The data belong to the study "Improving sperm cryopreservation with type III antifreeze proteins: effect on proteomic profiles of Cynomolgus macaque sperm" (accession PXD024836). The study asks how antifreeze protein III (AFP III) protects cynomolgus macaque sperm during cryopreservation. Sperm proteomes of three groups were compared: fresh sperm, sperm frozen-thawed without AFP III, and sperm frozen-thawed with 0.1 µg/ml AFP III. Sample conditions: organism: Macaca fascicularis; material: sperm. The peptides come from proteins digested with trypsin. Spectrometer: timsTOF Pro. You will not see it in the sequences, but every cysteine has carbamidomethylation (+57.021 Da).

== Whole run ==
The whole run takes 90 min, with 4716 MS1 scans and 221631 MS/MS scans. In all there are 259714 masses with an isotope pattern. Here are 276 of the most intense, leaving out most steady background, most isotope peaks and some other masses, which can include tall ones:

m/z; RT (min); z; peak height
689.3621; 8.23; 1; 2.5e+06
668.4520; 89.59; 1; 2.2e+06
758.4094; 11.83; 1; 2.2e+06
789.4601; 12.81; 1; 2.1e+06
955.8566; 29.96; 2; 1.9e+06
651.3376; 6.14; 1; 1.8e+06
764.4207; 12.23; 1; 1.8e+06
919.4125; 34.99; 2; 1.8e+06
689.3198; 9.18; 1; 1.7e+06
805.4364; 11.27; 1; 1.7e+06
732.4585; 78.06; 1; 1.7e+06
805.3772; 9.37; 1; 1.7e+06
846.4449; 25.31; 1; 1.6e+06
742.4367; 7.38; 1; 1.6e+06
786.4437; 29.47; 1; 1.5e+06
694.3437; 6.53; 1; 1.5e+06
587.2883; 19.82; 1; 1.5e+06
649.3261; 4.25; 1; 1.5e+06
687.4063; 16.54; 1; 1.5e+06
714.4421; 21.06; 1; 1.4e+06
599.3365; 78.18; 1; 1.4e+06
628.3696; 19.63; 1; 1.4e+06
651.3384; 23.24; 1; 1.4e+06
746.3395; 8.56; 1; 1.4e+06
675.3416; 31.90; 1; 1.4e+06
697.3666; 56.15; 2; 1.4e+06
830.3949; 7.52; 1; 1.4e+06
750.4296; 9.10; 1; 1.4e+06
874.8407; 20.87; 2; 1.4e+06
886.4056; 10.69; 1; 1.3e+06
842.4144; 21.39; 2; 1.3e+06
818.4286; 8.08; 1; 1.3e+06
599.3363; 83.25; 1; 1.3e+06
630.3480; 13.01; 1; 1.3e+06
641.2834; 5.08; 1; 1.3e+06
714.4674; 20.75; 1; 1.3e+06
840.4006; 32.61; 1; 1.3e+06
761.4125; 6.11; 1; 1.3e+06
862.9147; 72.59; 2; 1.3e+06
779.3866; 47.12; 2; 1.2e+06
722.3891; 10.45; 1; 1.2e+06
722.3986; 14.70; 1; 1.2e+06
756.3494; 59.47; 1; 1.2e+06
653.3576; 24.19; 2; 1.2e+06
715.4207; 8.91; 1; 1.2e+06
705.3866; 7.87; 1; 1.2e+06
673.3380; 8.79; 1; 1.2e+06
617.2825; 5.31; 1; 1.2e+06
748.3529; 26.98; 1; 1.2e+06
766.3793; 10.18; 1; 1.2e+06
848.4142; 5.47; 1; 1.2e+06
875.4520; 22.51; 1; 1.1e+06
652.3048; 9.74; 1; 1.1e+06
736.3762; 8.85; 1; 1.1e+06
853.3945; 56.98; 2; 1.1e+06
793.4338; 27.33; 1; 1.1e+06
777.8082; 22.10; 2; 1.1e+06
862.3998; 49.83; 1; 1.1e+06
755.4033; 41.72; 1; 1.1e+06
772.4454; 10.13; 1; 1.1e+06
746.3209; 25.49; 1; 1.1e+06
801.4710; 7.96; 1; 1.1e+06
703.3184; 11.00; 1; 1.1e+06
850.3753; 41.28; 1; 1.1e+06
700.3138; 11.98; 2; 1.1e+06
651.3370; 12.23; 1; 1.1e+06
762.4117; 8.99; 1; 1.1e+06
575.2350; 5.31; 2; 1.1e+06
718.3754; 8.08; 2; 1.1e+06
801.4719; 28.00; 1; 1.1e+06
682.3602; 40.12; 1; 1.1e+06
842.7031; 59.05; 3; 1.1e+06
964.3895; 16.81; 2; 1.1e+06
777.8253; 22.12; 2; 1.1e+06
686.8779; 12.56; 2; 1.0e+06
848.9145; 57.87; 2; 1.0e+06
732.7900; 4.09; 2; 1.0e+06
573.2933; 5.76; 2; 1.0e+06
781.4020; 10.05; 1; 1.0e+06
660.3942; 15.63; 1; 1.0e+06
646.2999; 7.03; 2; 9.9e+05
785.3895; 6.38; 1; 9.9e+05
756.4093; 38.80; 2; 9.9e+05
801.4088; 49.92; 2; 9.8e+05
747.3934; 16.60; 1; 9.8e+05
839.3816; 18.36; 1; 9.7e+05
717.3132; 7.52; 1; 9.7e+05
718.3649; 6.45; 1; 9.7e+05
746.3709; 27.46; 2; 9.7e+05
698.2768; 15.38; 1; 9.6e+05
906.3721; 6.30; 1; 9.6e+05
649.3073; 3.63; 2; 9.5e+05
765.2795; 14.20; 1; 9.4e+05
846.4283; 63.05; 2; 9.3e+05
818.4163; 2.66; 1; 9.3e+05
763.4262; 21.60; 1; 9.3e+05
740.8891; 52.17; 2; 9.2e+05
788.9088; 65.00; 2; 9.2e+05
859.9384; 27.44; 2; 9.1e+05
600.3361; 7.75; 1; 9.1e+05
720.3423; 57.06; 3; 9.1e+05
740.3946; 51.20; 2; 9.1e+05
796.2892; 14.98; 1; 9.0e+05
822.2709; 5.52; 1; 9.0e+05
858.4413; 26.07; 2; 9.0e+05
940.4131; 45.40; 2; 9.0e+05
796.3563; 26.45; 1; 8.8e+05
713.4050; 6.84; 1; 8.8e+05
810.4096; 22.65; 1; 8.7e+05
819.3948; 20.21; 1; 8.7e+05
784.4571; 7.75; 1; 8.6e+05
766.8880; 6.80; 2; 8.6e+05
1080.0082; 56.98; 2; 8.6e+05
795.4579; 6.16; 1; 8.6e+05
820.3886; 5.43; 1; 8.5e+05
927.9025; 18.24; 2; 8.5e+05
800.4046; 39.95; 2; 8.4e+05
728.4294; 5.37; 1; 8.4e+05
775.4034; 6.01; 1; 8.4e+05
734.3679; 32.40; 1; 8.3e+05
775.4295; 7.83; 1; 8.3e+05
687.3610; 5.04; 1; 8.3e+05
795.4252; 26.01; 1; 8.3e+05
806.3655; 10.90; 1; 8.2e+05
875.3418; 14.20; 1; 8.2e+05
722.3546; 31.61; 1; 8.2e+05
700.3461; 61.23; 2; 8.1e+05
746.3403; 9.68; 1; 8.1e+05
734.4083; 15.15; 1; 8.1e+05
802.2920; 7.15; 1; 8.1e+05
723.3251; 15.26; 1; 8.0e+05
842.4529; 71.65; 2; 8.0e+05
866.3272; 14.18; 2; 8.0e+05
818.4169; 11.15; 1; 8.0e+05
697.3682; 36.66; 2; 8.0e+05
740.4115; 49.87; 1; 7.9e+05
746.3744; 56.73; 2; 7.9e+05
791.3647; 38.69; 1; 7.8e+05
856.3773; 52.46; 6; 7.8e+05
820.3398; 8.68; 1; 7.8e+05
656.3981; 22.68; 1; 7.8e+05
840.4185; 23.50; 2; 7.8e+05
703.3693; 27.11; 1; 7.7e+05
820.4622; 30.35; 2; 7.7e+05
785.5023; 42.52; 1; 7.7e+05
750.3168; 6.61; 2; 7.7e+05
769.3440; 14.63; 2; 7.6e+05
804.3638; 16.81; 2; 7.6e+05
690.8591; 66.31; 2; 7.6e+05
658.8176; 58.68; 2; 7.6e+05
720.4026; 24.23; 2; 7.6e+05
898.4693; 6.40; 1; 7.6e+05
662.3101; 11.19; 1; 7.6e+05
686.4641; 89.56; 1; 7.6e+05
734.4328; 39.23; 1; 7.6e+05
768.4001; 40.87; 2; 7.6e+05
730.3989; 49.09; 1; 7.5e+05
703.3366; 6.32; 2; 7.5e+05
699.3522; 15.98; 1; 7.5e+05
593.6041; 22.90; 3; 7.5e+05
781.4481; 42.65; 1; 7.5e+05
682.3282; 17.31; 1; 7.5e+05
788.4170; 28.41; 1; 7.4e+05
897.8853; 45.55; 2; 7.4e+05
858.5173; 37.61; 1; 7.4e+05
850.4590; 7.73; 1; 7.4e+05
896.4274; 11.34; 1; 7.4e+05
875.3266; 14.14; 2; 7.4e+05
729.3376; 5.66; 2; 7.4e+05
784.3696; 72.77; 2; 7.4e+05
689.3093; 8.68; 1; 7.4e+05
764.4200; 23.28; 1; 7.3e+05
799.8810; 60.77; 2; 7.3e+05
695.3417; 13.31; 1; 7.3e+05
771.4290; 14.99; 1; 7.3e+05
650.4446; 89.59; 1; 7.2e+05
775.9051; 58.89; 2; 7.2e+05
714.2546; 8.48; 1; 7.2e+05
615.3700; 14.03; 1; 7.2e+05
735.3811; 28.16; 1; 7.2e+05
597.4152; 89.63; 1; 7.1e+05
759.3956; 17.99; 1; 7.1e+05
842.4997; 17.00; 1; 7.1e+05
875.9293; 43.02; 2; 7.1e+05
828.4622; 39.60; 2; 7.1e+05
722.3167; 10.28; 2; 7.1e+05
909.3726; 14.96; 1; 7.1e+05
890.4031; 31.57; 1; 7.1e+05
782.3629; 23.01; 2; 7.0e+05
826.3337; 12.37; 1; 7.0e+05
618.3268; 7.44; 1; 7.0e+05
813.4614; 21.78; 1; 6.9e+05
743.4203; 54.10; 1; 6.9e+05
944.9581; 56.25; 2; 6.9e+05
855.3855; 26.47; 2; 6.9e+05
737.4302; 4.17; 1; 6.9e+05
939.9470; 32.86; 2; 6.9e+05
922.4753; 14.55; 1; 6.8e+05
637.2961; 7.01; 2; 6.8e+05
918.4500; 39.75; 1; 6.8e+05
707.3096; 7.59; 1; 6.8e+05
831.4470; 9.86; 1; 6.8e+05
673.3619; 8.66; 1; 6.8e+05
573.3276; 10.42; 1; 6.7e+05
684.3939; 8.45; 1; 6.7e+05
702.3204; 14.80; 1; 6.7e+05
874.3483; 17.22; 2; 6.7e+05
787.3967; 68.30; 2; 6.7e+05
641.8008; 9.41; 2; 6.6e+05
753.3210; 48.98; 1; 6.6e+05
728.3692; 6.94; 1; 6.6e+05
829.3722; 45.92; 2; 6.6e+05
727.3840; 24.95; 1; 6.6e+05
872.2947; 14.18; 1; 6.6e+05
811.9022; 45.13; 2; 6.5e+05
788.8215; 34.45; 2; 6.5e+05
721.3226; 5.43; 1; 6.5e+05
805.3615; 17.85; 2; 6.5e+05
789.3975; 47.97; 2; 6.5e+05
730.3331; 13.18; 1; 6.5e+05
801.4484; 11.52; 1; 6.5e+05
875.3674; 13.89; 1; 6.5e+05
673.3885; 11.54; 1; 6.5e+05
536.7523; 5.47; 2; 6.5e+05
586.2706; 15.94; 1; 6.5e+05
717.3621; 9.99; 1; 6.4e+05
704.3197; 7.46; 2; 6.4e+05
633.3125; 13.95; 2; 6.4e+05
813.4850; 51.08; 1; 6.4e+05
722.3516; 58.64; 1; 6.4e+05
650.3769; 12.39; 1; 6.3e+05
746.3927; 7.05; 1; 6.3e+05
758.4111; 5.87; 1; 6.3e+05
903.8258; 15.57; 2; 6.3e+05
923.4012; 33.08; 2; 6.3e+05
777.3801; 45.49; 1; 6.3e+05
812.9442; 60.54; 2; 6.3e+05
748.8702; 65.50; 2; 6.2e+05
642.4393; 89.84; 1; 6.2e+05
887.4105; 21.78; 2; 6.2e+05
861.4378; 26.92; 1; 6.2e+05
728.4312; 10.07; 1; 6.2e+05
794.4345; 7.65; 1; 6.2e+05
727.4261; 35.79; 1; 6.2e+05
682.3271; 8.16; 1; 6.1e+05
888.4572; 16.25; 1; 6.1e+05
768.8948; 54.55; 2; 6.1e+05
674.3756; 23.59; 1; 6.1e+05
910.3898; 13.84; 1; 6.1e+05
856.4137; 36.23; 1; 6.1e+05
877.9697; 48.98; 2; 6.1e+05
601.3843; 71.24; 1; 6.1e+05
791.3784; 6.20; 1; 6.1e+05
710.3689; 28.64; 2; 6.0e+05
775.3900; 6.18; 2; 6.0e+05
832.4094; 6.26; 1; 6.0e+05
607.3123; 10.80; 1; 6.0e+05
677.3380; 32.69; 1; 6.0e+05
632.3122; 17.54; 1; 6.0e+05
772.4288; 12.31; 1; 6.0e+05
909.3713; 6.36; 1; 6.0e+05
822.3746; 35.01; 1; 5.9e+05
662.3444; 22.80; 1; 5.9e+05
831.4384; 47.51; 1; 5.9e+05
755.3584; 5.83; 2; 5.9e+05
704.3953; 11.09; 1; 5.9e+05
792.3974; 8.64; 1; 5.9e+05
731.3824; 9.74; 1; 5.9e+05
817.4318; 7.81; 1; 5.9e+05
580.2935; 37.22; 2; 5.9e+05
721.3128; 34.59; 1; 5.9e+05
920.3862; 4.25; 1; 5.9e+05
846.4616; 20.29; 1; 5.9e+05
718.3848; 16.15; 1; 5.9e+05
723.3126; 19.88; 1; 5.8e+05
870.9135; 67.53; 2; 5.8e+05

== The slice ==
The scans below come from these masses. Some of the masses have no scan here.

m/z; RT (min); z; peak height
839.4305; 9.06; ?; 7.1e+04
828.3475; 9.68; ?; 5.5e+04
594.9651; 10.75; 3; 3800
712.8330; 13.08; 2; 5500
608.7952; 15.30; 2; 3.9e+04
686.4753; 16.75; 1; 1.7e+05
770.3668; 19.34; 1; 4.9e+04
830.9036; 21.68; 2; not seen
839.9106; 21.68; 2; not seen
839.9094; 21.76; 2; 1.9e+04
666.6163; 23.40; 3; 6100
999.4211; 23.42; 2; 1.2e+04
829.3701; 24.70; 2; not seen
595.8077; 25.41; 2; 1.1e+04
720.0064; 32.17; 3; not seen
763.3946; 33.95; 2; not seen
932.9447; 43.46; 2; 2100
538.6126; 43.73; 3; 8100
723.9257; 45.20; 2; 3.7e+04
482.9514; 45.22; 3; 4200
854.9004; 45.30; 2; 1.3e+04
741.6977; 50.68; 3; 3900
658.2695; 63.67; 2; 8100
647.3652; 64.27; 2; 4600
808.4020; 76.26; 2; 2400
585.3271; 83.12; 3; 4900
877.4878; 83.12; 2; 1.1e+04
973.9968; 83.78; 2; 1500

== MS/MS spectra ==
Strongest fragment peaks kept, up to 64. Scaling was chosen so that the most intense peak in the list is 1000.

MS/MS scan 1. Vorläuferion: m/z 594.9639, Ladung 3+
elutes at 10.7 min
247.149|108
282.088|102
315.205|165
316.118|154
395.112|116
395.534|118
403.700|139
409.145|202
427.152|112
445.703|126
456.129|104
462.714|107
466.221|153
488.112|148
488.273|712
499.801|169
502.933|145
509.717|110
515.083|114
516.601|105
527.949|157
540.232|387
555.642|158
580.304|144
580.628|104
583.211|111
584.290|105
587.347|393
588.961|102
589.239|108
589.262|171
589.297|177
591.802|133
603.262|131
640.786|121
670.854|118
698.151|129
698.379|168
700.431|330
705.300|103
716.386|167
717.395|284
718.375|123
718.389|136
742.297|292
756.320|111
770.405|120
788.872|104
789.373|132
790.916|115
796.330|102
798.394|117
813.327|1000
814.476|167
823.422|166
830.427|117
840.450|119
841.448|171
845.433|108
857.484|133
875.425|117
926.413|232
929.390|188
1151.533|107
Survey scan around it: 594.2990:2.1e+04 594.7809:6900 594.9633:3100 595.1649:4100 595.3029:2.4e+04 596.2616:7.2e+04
Matched peaks: 315.21: y3+; 857.48: y7+; 790.92: y14++; 427.15: b4+; 540.23: b5+; 742.30: b7+; 813.33: b8+; 926.41: b9+; 840.45: y7-NH3+; 409.15: b4-H2O+; 1151.53: b11-NH3+; 640.79: b12-NH3++; 588.96: p-H2O+++; 589.30: p-NH3+++
Putative IDs:
* SDSHLSDALNKEK(carb)PAK [15%]
* SDSHLSDALNK(carb)EKPAK [15%]

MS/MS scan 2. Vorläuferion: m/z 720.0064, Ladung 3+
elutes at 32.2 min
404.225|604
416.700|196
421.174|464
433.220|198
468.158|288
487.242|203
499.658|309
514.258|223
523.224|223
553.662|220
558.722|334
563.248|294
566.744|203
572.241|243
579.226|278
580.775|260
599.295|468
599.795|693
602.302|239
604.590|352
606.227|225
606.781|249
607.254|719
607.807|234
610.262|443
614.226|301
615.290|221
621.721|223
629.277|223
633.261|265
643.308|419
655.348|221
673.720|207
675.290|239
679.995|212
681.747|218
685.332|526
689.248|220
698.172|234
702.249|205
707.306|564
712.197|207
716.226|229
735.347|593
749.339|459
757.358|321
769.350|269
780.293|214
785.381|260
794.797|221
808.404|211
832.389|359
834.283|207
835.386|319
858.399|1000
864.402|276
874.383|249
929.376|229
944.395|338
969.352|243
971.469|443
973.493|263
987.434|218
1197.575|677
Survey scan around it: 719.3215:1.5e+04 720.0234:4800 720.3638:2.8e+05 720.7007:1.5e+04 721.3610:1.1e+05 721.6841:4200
Matched peaks: 858.40: y7+; 1197.58: y10+; 599.30: y10++; 944.40: b9-NH3+; 599.80: y10++ M+1
Putative IDs:
* FANVDVNNSPELAETCHIK [50%]

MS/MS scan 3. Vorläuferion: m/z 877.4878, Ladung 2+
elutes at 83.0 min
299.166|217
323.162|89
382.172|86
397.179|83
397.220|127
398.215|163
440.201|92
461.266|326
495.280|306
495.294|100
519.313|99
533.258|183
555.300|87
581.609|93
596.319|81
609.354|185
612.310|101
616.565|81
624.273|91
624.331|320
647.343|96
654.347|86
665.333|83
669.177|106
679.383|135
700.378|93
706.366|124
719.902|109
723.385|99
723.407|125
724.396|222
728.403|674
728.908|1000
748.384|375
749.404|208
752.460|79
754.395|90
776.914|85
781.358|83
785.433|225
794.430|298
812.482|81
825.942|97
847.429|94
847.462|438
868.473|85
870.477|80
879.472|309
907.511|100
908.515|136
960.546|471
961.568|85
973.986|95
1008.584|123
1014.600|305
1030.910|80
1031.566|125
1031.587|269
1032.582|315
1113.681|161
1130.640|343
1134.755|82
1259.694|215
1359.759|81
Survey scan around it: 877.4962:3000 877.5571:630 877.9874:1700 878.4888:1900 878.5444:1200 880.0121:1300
Matched peaks: 461.27: y4+; 647.34: y5+; 748.38: y6+; 847.46: y7+; 960.55: y8+; 1031.59: y9+; 1130.64: y10+; 1259.69: y11+; 728.40: y13++; 785.43: y14++; 299.17: b3+; 495.29: b5+; 624.33: b6+; 723.41: b7+; 794.43: b8+; 907.51: b9+; 719.90: y13-NH3++; 776.91: y14-NH3++; 706.37: b7-NH3+; 868.47: p-H2O++; 609.35: int PVEVAL; 728.91: y13++ M+1; 1032.58: y9+ M+1
Putative IDs:
* ALNPVEVALVTWQSVK [99%]

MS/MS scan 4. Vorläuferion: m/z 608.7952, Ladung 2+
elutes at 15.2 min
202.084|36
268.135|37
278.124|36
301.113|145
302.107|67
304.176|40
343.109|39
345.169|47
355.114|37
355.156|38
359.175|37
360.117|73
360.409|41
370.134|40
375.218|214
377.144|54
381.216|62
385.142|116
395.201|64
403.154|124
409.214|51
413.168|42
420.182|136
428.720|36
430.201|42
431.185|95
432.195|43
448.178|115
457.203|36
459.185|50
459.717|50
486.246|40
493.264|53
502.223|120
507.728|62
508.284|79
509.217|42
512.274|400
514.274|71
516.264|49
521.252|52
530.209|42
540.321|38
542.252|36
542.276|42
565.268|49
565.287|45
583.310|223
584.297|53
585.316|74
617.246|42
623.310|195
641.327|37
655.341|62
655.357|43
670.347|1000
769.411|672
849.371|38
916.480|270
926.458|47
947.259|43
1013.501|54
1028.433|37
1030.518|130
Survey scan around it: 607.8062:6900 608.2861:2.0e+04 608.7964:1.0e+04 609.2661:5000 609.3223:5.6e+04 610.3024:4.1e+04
Matched peaks: 375.22: y3+; 512.27: y4+; 583.31: y5+; 670.35: y6+; 769.41: y7+; 916.48: y8+; 1030.52: y9+; 301.11: b3+; 448.18: b4+; 1013.50: y9-NH3+; 530.21: b5-NH3+; 617.25: b6-NH3+; 413.17: b8-NH3++; 420.18: a4+; 377.14: int DNF; 395.20: int VSAH; 409.21: int SAHL
Putative IDs:
* ADNFVSAHLDK [99%]

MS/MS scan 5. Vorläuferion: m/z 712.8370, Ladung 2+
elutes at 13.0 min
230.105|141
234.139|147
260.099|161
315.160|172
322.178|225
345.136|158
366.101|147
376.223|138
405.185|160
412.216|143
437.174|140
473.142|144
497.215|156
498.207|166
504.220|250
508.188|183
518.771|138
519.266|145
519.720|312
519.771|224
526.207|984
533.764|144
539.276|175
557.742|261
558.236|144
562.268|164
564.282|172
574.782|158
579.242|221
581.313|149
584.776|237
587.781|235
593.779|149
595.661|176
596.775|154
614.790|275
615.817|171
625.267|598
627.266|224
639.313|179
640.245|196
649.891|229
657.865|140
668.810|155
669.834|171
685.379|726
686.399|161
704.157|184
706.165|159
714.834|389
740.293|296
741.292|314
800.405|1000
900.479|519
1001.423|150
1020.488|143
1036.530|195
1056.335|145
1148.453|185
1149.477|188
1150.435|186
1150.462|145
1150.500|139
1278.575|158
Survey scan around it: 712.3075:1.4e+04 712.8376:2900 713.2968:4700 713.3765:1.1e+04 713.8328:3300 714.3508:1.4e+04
Matched peaks: 685.38: y6+; 800.41: y7+; 1036.53: y9+; 518.77: y9++; 526.21: b4+; 625.27: b5+; 740.29: b6+; 1150.50: b10+; 1278.58: b11+; 508.19: b4-H2O+; 498.21: a4+; 539.28: int PEALQ
Putative IDs:
* MEQHVDPEALQK [99%]

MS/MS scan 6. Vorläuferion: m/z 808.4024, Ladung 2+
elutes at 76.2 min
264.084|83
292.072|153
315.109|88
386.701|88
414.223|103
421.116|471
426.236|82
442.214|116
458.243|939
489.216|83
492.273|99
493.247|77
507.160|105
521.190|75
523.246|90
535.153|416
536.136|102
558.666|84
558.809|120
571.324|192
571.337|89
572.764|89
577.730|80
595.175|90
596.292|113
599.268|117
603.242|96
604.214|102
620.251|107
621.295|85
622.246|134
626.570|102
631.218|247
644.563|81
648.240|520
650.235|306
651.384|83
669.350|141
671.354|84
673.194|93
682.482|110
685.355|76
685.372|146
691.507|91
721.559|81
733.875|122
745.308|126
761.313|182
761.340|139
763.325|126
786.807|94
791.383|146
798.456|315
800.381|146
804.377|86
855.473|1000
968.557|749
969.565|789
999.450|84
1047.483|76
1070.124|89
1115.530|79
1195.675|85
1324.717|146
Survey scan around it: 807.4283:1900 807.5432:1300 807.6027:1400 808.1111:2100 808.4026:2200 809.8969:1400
Matched peaks: 458.24: y3+; 571.34: y4+; 685.37: y5+; 798.46: y6+; 855.47: y7+; 968.56: y8+; 1195.68: y10+; 1324.72: y11+; 292.07: b2+; 421.12: b3+; 535.15: b4+; 648.24: b5+; 761.34: b6+; 631.22: b5-NH3+; 264.08: a2+; 507.16: a4+; 620.25: a5+; 969.57: y8+ M+1
Putative IDs:
* CMENILGLNLPWR [99%]

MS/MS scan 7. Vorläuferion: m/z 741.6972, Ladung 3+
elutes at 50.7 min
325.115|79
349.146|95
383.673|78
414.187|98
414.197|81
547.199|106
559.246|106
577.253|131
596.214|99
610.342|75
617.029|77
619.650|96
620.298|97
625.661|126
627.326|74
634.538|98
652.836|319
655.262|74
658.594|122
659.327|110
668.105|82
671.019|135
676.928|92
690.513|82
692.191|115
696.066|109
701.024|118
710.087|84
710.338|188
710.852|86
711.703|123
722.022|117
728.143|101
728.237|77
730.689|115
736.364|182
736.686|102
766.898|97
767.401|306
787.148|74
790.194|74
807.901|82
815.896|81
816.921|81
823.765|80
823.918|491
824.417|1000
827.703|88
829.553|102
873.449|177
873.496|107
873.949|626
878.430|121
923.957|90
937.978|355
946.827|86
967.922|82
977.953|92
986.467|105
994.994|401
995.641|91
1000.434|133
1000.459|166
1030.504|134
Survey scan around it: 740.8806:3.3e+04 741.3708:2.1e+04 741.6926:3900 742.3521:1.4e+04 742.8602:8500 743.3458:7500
Matched peaks: 652.84: y10++; 766.90: y12++; 823.92: y13++; 873.45: y14++; 994.99: y16++; 1030.50: y17++; 577.25: b5+; 986.47: y16-NH3++; 559.25: b5-H2O+; 414.20: int ADQV
Putative IDs:
* YADQVNIDYLMNRPQNLR [90%]

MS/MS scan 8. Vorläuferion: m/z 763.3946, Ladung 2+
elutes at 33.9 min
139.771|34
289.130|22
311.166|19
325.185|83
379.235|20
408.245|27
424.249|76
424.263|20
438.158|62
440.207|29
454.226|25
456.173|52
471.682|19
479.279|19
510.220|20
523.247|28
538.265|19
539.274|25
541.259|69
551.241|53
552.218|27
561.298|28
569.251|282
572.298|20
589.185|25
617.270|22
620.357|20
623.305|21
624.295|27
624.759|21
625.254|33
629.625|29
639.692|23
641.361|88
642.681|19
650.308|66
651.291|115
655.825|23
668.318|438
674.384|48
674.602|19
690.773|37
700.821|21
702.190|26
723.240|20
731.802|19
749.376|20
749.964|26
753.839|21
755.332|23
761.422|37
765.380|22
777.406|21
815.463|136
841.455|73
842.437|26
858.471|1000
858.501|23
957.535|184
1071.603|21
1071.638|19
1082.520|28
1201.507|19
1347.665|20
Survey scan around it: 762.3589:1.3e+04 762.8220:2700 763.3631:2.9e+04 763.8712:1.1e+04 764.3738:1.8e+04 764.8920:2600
Matched peaks: 561.30: y4+; 674.38: y5+; 761.42: y6+; 858.47: y7+; 957.54: y8+; 479.28: y8++; 641.36: y11++; 456.17: b4+; 569.25: b5+; 668.32: b6+; 765.38: b7+; 841.46: y7-NH3+; 438.16: b4-H2O+; 551.24: b5-H2O+; 552.22: b5-NH3+; 650.31: b6-H2O+; 651.29: b6-NH3+; 541.26: a5+; 325.19: int PNL; 424.25: int PNLV; 440.21: int DPNL
Putative IDs:
* EDPNLVPSITNK(carb)R [90%]

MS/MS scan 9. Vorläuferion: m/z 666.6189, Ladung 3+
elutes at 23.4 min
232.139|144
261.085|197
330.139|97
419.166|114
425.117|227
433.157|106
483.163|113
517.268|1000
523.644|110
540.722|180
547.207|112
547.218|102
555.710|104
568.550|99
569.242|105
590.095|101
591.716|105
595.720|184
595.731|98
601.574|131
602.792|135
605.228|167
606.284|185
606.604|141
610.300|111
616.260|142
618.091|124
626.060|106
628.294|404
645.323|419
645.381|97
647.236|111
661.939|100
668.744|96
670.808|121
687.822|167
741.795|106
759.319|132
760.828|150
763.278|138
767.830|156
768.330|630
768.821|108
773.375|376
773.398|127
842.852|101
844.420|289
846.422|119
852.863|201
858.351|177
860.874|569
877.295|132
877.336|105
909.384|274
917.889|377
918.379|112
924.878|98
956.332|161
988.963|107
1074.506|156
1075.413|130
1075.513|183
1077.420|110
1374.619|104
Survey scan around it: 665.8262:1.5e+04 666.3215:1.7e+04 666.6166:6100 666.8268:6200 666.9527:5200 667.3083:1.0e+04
Matched peaks: 232.14: y2+; 517.27: y5+; 645.32: y6+; 773.38: y7+; 844.42: y8+; 1074.51: y10+; 606.28: y11++; 1374.62: y12+; 687.82: y12++; 767.83: y13++; 860.87: y14++; 917.89: y15++; 330.14: y3-NH3+; 628.29: y6-NH3+; 759.32: y13-NH3++; 909.38: y15-NH3++; 261.09: b2-NH3+; 668.74: b10-NH3++; 647.24: int WCYH; 1075.51: y10+ M+1
Putative IDs:
* YNWCYHTEAQQGLDGR [99%]

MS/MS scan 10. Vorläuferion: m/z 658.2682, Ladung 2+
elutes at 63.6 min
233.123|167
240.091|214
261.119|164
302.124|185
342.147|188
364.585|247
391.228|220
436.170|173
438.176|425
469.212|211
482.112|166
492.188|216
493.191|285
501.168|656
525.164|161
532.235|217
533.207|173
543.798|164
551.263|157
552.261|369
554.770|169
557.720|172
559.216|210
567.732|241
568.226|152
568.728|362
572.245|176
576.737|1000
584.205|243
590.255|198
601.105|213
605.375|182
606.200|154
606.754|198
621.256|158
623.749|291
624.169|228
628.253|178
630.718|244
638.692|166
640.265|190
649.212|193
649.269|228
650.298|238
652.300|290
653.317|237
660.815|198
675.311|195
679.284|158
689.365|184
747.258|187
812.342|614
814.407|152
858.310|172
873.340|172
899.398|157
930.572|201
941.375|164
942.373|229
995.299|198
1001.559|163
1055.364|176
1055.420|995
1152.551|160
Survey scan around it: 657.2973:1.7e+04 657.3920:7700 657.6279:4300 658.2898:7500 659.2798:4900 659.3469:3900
Matched peaks: 438.18: y3+; 551.26: y4+; 652.30: y5+; 812.34: y6+; 941.38: y7+; 1055.42: y8+; 576.74: y9++; 261.12: b2+; 567.73: y9-H2O++; 568.23: y9-NH3++; 747.26: b6-H2O+; 233.12: a2+; 649.27: p-H2O++; 501.17: int PNEC
Putative IDs:
* YPNECTLCMK [99%]

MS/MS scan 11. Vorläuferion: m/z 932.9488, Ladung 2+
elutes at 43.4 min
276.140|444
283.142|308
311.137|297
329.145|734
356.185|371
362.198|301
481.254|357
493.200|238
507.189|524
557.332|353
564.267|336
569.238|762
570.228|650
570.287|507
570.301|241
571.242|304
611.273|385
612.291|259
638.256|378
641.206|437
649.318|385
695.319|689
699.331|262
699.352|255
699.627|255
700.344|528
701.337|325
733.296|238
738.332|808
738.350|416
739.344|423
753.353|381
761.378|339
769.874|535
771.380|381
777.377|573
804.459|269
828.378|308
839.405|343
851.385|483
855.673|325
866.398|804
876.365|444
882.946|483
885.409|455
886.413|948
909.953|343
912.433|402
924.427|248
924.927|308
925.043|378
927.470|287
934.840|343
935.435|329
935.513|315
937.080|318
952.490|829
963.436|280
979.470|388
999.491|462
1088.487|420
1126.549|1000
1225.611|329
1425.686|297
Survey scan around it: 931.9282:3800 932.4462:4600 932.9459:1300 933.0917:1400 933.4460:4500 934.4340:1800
Matched peaks: 362.20: y3+; 570.30: y5+; 699.35: y6+; 885.41: y7+; 1126.55: y9+; 1225.61: y10+; 1425.69: y12+; 777.38: y13++; 311.14: b2+; 738.35: b6+; 866.40: b7+; 979.47: b8+; 481.25: y4-H2O+; 283.14: a2+; 886.41: y7+ M+1
Putative IDs:
* YFQEAVQLWEAHQSK selected as M+1 [99%]

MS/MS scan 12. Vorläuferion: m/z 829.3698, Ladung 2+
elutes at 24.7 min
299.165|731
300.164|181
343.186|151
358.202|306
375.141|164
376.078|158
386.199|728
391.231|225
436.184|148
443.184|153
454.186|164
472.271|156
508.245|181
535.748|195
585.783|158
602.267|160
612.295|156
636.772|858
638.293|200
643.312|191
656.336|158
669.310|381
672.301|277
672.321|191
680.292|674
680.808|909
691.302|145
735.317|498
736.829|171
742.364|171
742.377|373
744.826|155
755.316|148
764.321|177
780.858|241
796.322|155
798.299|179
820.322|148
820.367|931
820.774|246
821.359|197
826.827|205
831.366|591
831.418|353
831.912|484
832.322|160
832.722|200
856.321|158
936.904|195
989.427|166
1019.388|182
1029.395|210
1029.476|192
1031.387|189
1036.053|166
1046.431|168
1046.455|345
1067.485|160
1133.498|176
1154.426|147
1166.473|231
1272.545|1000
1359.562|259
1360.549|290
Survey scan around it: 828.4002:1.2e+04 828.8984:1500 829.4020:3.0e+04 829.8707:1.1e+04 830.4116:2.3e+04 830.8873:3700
Matched peaks: 391.23: y3+; 742.38: y6+; 989.43: y8+; 1046.46: y9+; 1272.55: y11+; 636.77: y11++; 1359.56: y12+; 680.29: y12++; 299.17: b3+; 386.20: b4+; 612.30: b6+; 669.31: b7+; 1166.47: b11+; 735.32: y13-H2O++; 764.32: y14-NH3++; 358.20: a4+; 820.37: p-H2O++
Putative IDs:
* LGQSPEGCSSYTFPK [99%]

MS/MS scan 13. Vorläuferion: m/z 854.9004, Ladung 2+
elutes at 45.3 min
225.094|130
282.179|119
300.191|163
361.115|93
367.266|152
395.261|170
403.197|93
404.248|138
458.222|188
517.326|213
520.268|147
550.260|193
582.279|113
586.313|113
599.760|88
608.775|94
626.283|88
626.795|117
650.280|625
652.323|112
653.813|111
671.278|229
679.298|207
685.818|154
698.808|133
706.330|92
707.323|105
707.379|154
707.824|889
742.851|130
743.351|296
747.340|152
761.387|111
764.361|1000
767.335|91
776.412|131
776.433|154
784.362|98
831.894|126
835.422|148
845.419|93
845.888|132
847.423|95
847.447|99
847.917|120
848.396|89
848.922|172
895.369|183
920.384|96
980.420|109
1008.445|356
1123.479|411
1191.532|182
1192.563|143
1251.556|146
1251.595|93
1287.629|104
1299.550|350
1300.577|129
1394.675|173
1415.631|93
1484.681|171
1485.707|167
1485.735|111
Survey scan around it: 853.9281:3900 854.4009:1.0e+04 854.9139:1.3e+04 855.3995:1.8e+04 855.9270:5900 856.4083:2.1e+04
Matched peaks: 458.22: y3+; 586.31: y4+; 1484.68: y12+; 742.85: y12++; 225.09: b2+; 550.26: b5+; 679.30: b6+; 895.37: b8+; 1008.45: b9+; 1123.48: b10+; 1251.60: b11+; 626.28: b11++; 707.82: b12++; 764.36: b13++; 685.82: y11-NH3++; 698.81: b12-H2O++; 845.89: p-H2O++; 520.27: int IDKY; 671.28: int PLDESE
Putative IDs:
* SHPLDESEIDKYLY [99%]

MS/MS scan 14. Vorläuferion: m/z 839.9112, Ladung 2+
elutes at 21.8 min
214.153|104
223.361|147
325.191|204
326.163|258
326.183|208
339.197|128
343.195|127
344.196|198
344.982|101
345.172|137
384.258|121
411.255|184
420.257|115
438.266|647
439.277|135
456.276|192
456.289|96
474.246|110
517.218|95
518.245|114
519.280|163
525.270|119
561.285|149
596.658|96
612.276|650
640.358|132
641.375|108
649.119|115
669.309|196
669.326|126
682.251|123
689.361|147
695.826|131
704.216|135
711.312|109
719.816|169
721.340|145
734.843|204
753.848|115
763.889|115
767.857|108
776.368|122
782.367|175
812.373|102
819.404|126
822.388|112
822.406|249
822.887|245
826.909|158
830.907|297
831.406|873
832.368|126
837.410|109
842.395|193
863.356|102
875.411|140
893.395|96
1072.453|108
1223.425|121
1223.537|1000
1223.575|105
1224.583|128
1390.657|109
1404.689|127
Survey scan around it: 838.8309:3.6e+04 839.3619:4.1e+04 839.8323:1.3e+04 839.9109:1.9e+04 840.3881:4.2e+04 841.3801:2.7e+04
Matched peaks: 525.27: y4+; 782.37: y6+; 1223.54: y10+; 612.28: y10++; 343.20: b3+; 456.28: b4+; 640.36: b6+; 1404.69: b12+; 344.20: y3-H2O+; 345.17: y3-NH3+; 893.40: y7-H2O+; 325.19: b3-H2O+; 326.16: b3-NH3+; 438.27: b4-H2O+; 214.15: a2+; 830.91: p-H2O++; 831.41: p-NH3++
Putative IDs:
* QITIPSQEQEYSQK [90%]

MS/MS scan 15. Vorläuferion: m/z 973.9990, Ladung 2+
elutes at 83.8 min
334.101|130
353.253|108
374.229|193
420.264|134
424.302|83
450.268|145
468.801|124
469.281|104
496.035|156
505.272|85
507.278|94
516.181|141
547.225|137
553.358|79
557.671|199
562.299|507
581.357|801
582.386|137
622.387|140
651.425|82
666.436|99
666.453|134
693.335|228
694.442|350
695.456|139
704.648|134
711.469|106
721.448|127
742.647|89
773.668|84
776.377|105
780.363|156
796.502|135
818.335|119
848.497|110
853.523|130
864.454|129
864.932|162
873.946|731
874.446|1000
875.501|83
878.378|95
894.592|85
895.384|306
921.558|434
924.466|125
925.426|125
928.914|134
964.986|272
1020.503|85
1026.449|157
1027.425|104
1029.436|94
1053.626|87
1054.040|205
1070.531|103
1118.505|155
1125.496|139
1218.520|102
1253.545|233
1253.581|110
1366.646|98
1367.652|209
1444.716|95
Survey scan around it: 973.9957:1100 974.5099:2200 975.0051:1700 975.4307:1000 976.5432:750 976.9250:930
Matched peaks: 374.23: y3+; 505.27: y4+; 562.30: y5+; 693.34: y6+; 780.36: y7+; 895.38: y8+; 1026.45: y9+; 1125.50: y10+; 1253.58: y11+; 1366.65: y12+; 873.95: y16++; 924.47: y17++; 581.36: b6+; 694.44: b7+; 921.56: b9+; 878.38: y8-NH3+; 864.93: y16-H2O++; 450.27: b5-H2O+; 666.45: a7+; 964.99: p-H2O++; 334.10: int MDS; 622.39: int PVALLQ; 874.45: y16++ M+1
Putative IDs:
* VTPVALLQVMDSMGMINK [99%]

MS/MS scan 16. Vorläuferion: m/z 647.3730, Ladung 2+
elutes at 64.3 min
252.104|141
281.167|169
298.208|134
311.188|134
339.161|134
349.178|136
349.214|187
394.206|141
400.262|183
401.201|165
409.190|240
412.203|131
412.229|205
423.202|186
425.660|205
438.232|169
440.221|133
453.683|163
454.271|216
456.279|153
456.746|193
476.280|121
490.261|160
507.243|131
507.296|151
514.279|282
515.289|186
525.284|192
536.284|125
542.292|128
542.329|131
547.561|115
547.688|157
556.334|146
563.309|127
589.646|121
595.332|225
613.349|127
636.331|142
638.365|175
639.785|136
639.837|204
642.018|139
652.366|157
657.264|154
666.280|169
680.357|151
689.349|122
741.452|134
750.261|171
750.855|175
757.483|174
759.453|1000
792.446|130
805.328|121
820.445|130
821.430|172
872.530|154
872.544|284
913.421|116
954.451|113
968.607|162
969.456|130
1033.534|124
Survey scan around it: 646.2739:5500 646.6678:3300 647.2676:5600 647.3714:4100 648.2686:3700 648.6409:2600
Matched peaks: 759.45: y7+; 872.54: y8+; 636.33: b7+; 820.45: b9+; 456.28: y4-H2O+; 741.45: y7-H2O+; 968.61: y9-NH3+; 638.37: p-H2O++
Putative IDs:
* GGPN(-nh3)IITLADIVK [30%]

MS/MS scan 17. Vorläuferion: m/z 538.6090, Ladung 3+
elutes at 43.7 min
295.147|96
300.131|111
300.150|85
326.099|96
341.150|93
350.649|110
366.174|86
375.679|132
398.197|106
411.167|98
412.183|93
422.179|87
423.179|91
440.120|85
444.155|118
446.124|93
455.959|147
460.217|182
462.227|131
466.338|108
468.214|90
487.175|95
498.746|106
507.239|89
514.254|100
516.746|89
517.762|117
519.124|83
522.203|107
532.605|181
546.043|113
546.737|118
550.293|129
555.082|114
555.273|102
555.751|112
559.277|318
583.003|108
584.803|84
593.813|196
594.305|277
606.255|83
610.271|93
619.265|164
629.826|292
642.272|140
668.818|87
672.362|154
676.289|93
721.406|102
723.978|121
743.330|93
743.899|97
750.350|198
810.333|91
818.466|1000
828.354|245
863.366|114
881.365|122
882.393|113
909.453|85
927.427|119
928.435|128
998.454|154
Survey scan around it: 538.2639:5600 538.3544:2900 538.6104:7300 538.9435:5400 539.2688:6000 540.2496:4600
Matched peaks: 818.47: y7+; 550.29: y10++; 593.81: y11++; 584.80: y11-H2O++; 642.27: b7-NH3+; 555.75: b11-NH3++; 668.82: b13-H2O++; 532.61: p-H2O+++; 460.22: int PFSQ
Putative IDs:
* QDIASGSHPFSQVLK [55%]

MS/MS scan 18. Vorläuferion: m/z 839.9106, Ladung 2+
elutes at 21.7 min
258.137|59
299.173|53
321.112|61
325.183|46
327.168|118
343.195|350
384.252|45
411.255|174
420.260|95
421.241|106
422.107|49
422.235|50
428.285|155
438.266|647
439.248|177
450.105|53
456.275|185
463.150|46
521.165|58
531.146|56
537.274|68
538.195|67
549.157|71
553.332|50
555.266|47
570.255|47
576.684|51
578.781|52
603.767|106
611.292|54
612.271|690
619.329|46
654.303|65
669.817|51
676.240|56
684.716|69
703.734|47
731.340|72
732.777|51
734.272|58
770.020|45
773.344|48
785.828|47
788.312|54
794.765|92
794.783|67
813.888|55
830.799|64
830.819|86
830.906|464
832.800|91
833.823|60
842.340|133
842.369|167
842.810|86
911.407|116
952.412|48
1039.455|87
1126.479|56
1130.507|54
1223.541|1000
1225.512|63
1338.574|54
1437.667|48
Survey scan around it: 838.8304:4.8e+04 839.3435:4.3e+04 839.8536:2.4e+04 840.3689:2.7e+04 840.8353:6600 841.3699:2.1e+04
Same precursor as scan 14 and at about the same time. The peaks in common include that scan's b3+, b4+, y10+ and y10++.
Matched peaks: 654.30: y5+; 911.41: y7+; 1039.46: y8+; 1126.48: y9+; 1223.54: y10+; 612.27: y10++; 1437.67: y12+; 343.20: b3+; 456.28: b4+; 553.33: b5+; 258.14: y2-NH3+; 603.77: y10-NH3++; 325.18: b3-H2O+; 438.27: b4-H2O+; 439.25: b4-NH3+; 428.29: a4+; 830.91: p-H2O++
Putative IDs:
* QITIPSQEQEYSQK [99%]

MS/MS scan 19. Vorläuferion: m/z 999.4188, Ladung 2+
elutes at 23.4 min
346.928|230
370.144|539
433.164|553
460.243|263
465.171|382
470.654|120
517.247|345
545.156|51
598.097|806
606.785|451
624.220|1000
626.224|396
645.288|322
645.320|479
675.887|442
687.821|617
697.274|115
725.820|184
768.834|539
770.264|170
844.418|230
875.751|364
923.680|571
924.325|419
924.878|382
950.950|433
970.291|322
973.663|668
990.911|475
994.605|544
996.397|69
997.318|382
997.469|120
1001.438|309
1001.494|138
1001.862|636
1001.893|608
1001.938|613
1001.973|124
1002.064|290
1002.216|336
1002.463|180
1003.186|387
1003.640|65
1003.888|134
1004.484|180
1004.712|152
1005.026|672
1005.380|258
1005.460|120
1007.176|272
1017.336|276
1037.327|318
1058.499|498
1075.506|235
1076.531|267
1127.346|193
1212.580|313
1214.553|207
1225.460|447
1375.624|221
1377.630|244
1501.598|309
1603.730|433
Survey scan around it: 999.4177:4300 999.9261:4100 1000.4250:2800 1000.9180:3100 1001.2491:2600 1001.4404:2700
Same neutral mass as scan 9, at another charge and at about the same time. The peaks in common include that scan's y6+, y8+ and y12++.
Matched peaks: 460.24: y4+; 645.32: y6+; 844.42: y8+; 687.82: y12++; 624.22: b4+; 924.33: b6+; 1225.46: b9+; 770.26: b5-NH3+; 990.91: p-NH3++
Putative IDs:
* YNWCYHTEAQQGLDGR [90%]

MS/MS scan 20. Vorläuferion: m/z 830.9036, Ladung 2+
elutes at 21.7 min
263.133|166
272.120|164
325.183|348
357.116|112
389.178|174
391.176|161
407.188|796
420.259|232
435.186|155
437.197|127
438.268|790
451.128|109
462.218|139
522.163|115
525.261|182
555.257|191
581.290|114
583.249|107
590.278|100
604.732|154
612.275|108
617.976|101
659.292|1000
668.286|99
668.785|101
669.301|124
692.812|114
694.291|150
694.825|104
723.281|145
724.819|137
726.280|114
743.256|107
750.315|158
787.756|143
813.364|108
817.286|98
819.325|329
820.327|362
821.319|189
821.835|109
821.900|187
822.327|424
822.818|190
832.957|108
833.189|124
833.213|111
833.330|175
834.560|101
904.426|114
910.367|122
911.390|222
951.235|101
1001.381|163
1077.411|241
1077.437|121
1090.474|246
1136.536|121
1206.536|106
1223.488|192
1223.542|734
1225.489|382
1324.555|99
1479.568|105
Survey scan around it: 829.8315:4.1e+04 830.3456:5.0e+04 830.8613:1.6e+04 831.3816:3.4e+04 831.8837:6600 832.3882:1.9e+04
Matched peaks: 525.26: y4+; 911.39: y7+; 1223.54: y10+; 612.28: y10++; 325.18: b3+; 438.27: b4+; 1136.54: b10+; 420.26: b4-H2O+; 821.90: p-H2O++
Putative IDs:
* QIT(-h2o)IPSQEQEYSQK [25%]

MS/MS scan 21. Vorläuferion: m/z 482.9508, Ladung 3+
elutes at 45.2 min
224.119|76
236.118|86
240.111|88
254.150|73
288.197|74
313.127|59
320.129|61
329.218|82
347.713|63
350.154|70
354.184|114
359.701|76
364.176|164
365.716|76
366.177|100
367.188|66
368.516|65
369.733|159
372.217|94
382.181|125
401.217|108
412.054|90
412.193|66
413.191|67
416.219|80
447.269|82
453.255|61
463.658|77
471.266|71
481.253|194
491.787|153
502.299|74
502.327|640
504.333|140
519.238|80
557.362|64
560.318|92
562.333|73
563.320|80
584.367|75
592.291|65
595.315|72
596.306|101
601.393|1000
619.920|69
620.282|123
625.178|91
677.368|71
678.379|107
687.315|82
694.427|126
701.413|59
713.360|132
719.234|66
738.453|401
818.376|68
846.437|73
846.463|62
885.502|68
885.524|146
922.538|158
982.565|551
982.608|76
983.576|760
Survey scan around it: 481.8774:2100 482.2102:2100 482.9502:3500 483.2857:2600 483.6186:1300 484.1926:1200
Matched peaks: 288.20: y2+; 502.33: y4+; 601.39: y5+; 738.45: y6+; 369.73: y6++; 885.52: y7+; 982.57: y8+; 491.79: y8++; 560.32: y9++; 562.33: b5+; 846.46: b7+; 372.22: y3-NH3+; 584.37: y5-NH3+; 447.27: b4-H2O+; 382.18: int HPF; 481.25: int PFHV; 519.24: int HPFH
Putative IDs:
* LITHPFHVITLR [99%]

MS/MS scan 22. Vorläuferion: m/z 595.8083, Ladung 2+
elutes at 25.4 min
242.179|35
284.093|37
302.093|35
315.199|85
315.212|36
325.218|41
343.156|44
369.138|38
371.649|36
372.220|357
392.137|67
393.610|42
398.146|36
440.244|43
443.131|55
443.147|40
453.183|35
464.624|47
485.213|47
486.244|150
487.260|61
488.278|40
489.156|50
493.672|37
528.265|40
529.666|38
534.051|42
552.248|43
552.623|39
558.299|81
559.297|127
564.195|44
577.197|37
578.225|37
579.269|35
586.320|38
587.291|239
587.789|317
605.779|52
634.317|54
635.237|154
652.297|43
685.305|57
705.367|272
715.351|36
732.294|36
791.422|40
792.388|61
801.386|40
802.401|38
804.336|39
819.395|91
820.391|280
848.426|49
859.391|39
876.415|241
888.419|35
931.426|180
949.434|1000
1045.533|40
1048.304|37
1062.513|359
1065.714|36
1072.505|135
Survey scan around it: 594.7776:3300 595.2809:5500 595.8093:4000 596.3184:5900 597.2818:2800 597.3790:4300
Matched peaks: 315.20: y3+; 372.22: y4+; 558.30: y5+; 705.37: y6+; 820.39: y7+; 949.43: y8+; 1062.51: y9+; 819.40: b6+; 876.42: b7+; 931.43: y8-H2O+; 801.39: b6-H2O+; 859.39: b7-NH3+; 848.43: a7+; 587.29: p-NH3++; 587.79: p-NH3++ M+1
Putative IDs:
* KIEDFWGPAK [99%]

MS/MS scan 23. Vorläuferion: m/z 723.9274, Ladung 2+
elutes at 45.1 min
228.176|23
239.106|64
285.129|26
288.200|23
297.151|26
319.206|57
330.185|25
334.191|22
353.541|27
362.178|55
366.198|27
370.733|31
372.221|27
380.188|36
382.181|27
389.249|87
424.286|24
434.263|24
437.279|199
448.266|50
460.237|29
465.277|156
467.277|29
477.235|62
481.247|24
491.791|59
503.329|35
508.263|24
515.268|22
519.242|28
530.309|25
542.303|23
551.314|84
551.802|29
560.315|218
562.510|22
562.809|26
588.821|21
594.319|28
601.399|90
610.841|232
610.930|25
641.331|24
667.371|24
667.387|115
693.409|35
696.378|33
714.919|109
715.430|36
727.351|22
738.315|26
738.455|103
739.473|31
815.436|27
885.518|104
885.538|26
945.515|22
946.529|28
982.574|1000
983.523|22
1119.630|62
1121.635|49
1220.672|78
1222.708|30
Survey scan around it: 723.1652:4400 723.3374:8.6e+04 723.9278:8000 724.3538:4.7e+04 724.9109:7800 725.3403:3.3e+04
The same neutral mass as scan 21, at another charge and at about the same time. Shared peaks include that scan's y2+, y5+, y6+, y7+, y8+, y8++ and y9++.
Matched peaks: 288.20: y2+; 389.25: y3+; 601.40: y5+; 738.46: y6+; 885.52: y7+; 982.57: y8+; 491.79: y8++; 1119.63: y9+; 560.32: y9++; 1220.67: y10+; 610.84: y10++; 667.39: y11++; 465.28: b4+; 945.52: b8+; 372.22: y3-NH3+; 434.26: y7-H2O++; 551.31: y9-H2O++; 551.80: y9-NH3++; 437.28: a4+; 714.92: p-H2O++; 285.13: int FH; 382.18: int HPF; 519.24: int HPFH
Putative IDs:
* LITHPFHVITLR [99%]

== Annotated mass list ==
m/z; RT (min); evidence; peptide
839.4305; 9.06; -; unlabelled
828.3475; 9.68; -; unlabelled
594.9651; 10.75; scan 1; SDSHLSDALNKEK(carb)PAK (only a guess)
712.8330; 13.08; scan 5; MEQHVDPEALQK
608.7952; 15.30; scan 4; ADNFVSAHLDK
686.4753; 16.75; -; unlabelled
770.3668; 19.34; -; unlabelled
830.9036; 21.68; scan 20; QIT(-h2o)IPSQEQEYSQK (only a guess)
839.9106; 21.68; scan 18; QITIPSQEQEYSQK
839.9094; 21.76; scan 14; QITIPSQEQEYSQK
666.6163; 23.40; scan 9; YNWCYHTEAQQGLDGR
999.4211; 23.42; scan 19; YNWCYHTEAQQGLDGR
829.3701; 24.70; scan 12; LGQSPEGCSSYTFPK
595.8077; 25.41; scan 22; KIEDFWGPAK
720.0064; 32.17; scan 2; FANVDVNNSPELAETCHIK (only a guess)
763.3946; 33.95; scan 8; EDPNLVPSITNK(carb)R
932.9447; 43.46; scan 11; YFQEAVQLWEAHQSK selected as M+1
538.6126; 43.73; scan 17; QDIASGSHPFSQVLK (uncertain)
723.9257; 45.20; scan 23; LITHPFHVITLR
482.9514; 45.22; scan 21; LITHPFHVITLR
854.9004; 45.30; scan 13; SHPLDESEIDKYLY
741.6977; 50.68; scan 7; YADQVNIDYLMNRPQNLR
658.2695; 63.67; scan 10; YPNECTLCMK
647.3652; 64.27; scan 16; GGPN(-nh3)IITLADIVK (only a guess)
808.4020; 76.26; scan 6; CMENILGLNLPWR
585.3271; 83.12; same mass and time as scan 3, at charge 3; ALNPVEVALVTWQSVK
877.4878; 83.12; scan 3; ALNPVEVALVTWQSVK
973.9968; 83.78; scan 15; VTPVALLQVMDSMGMINK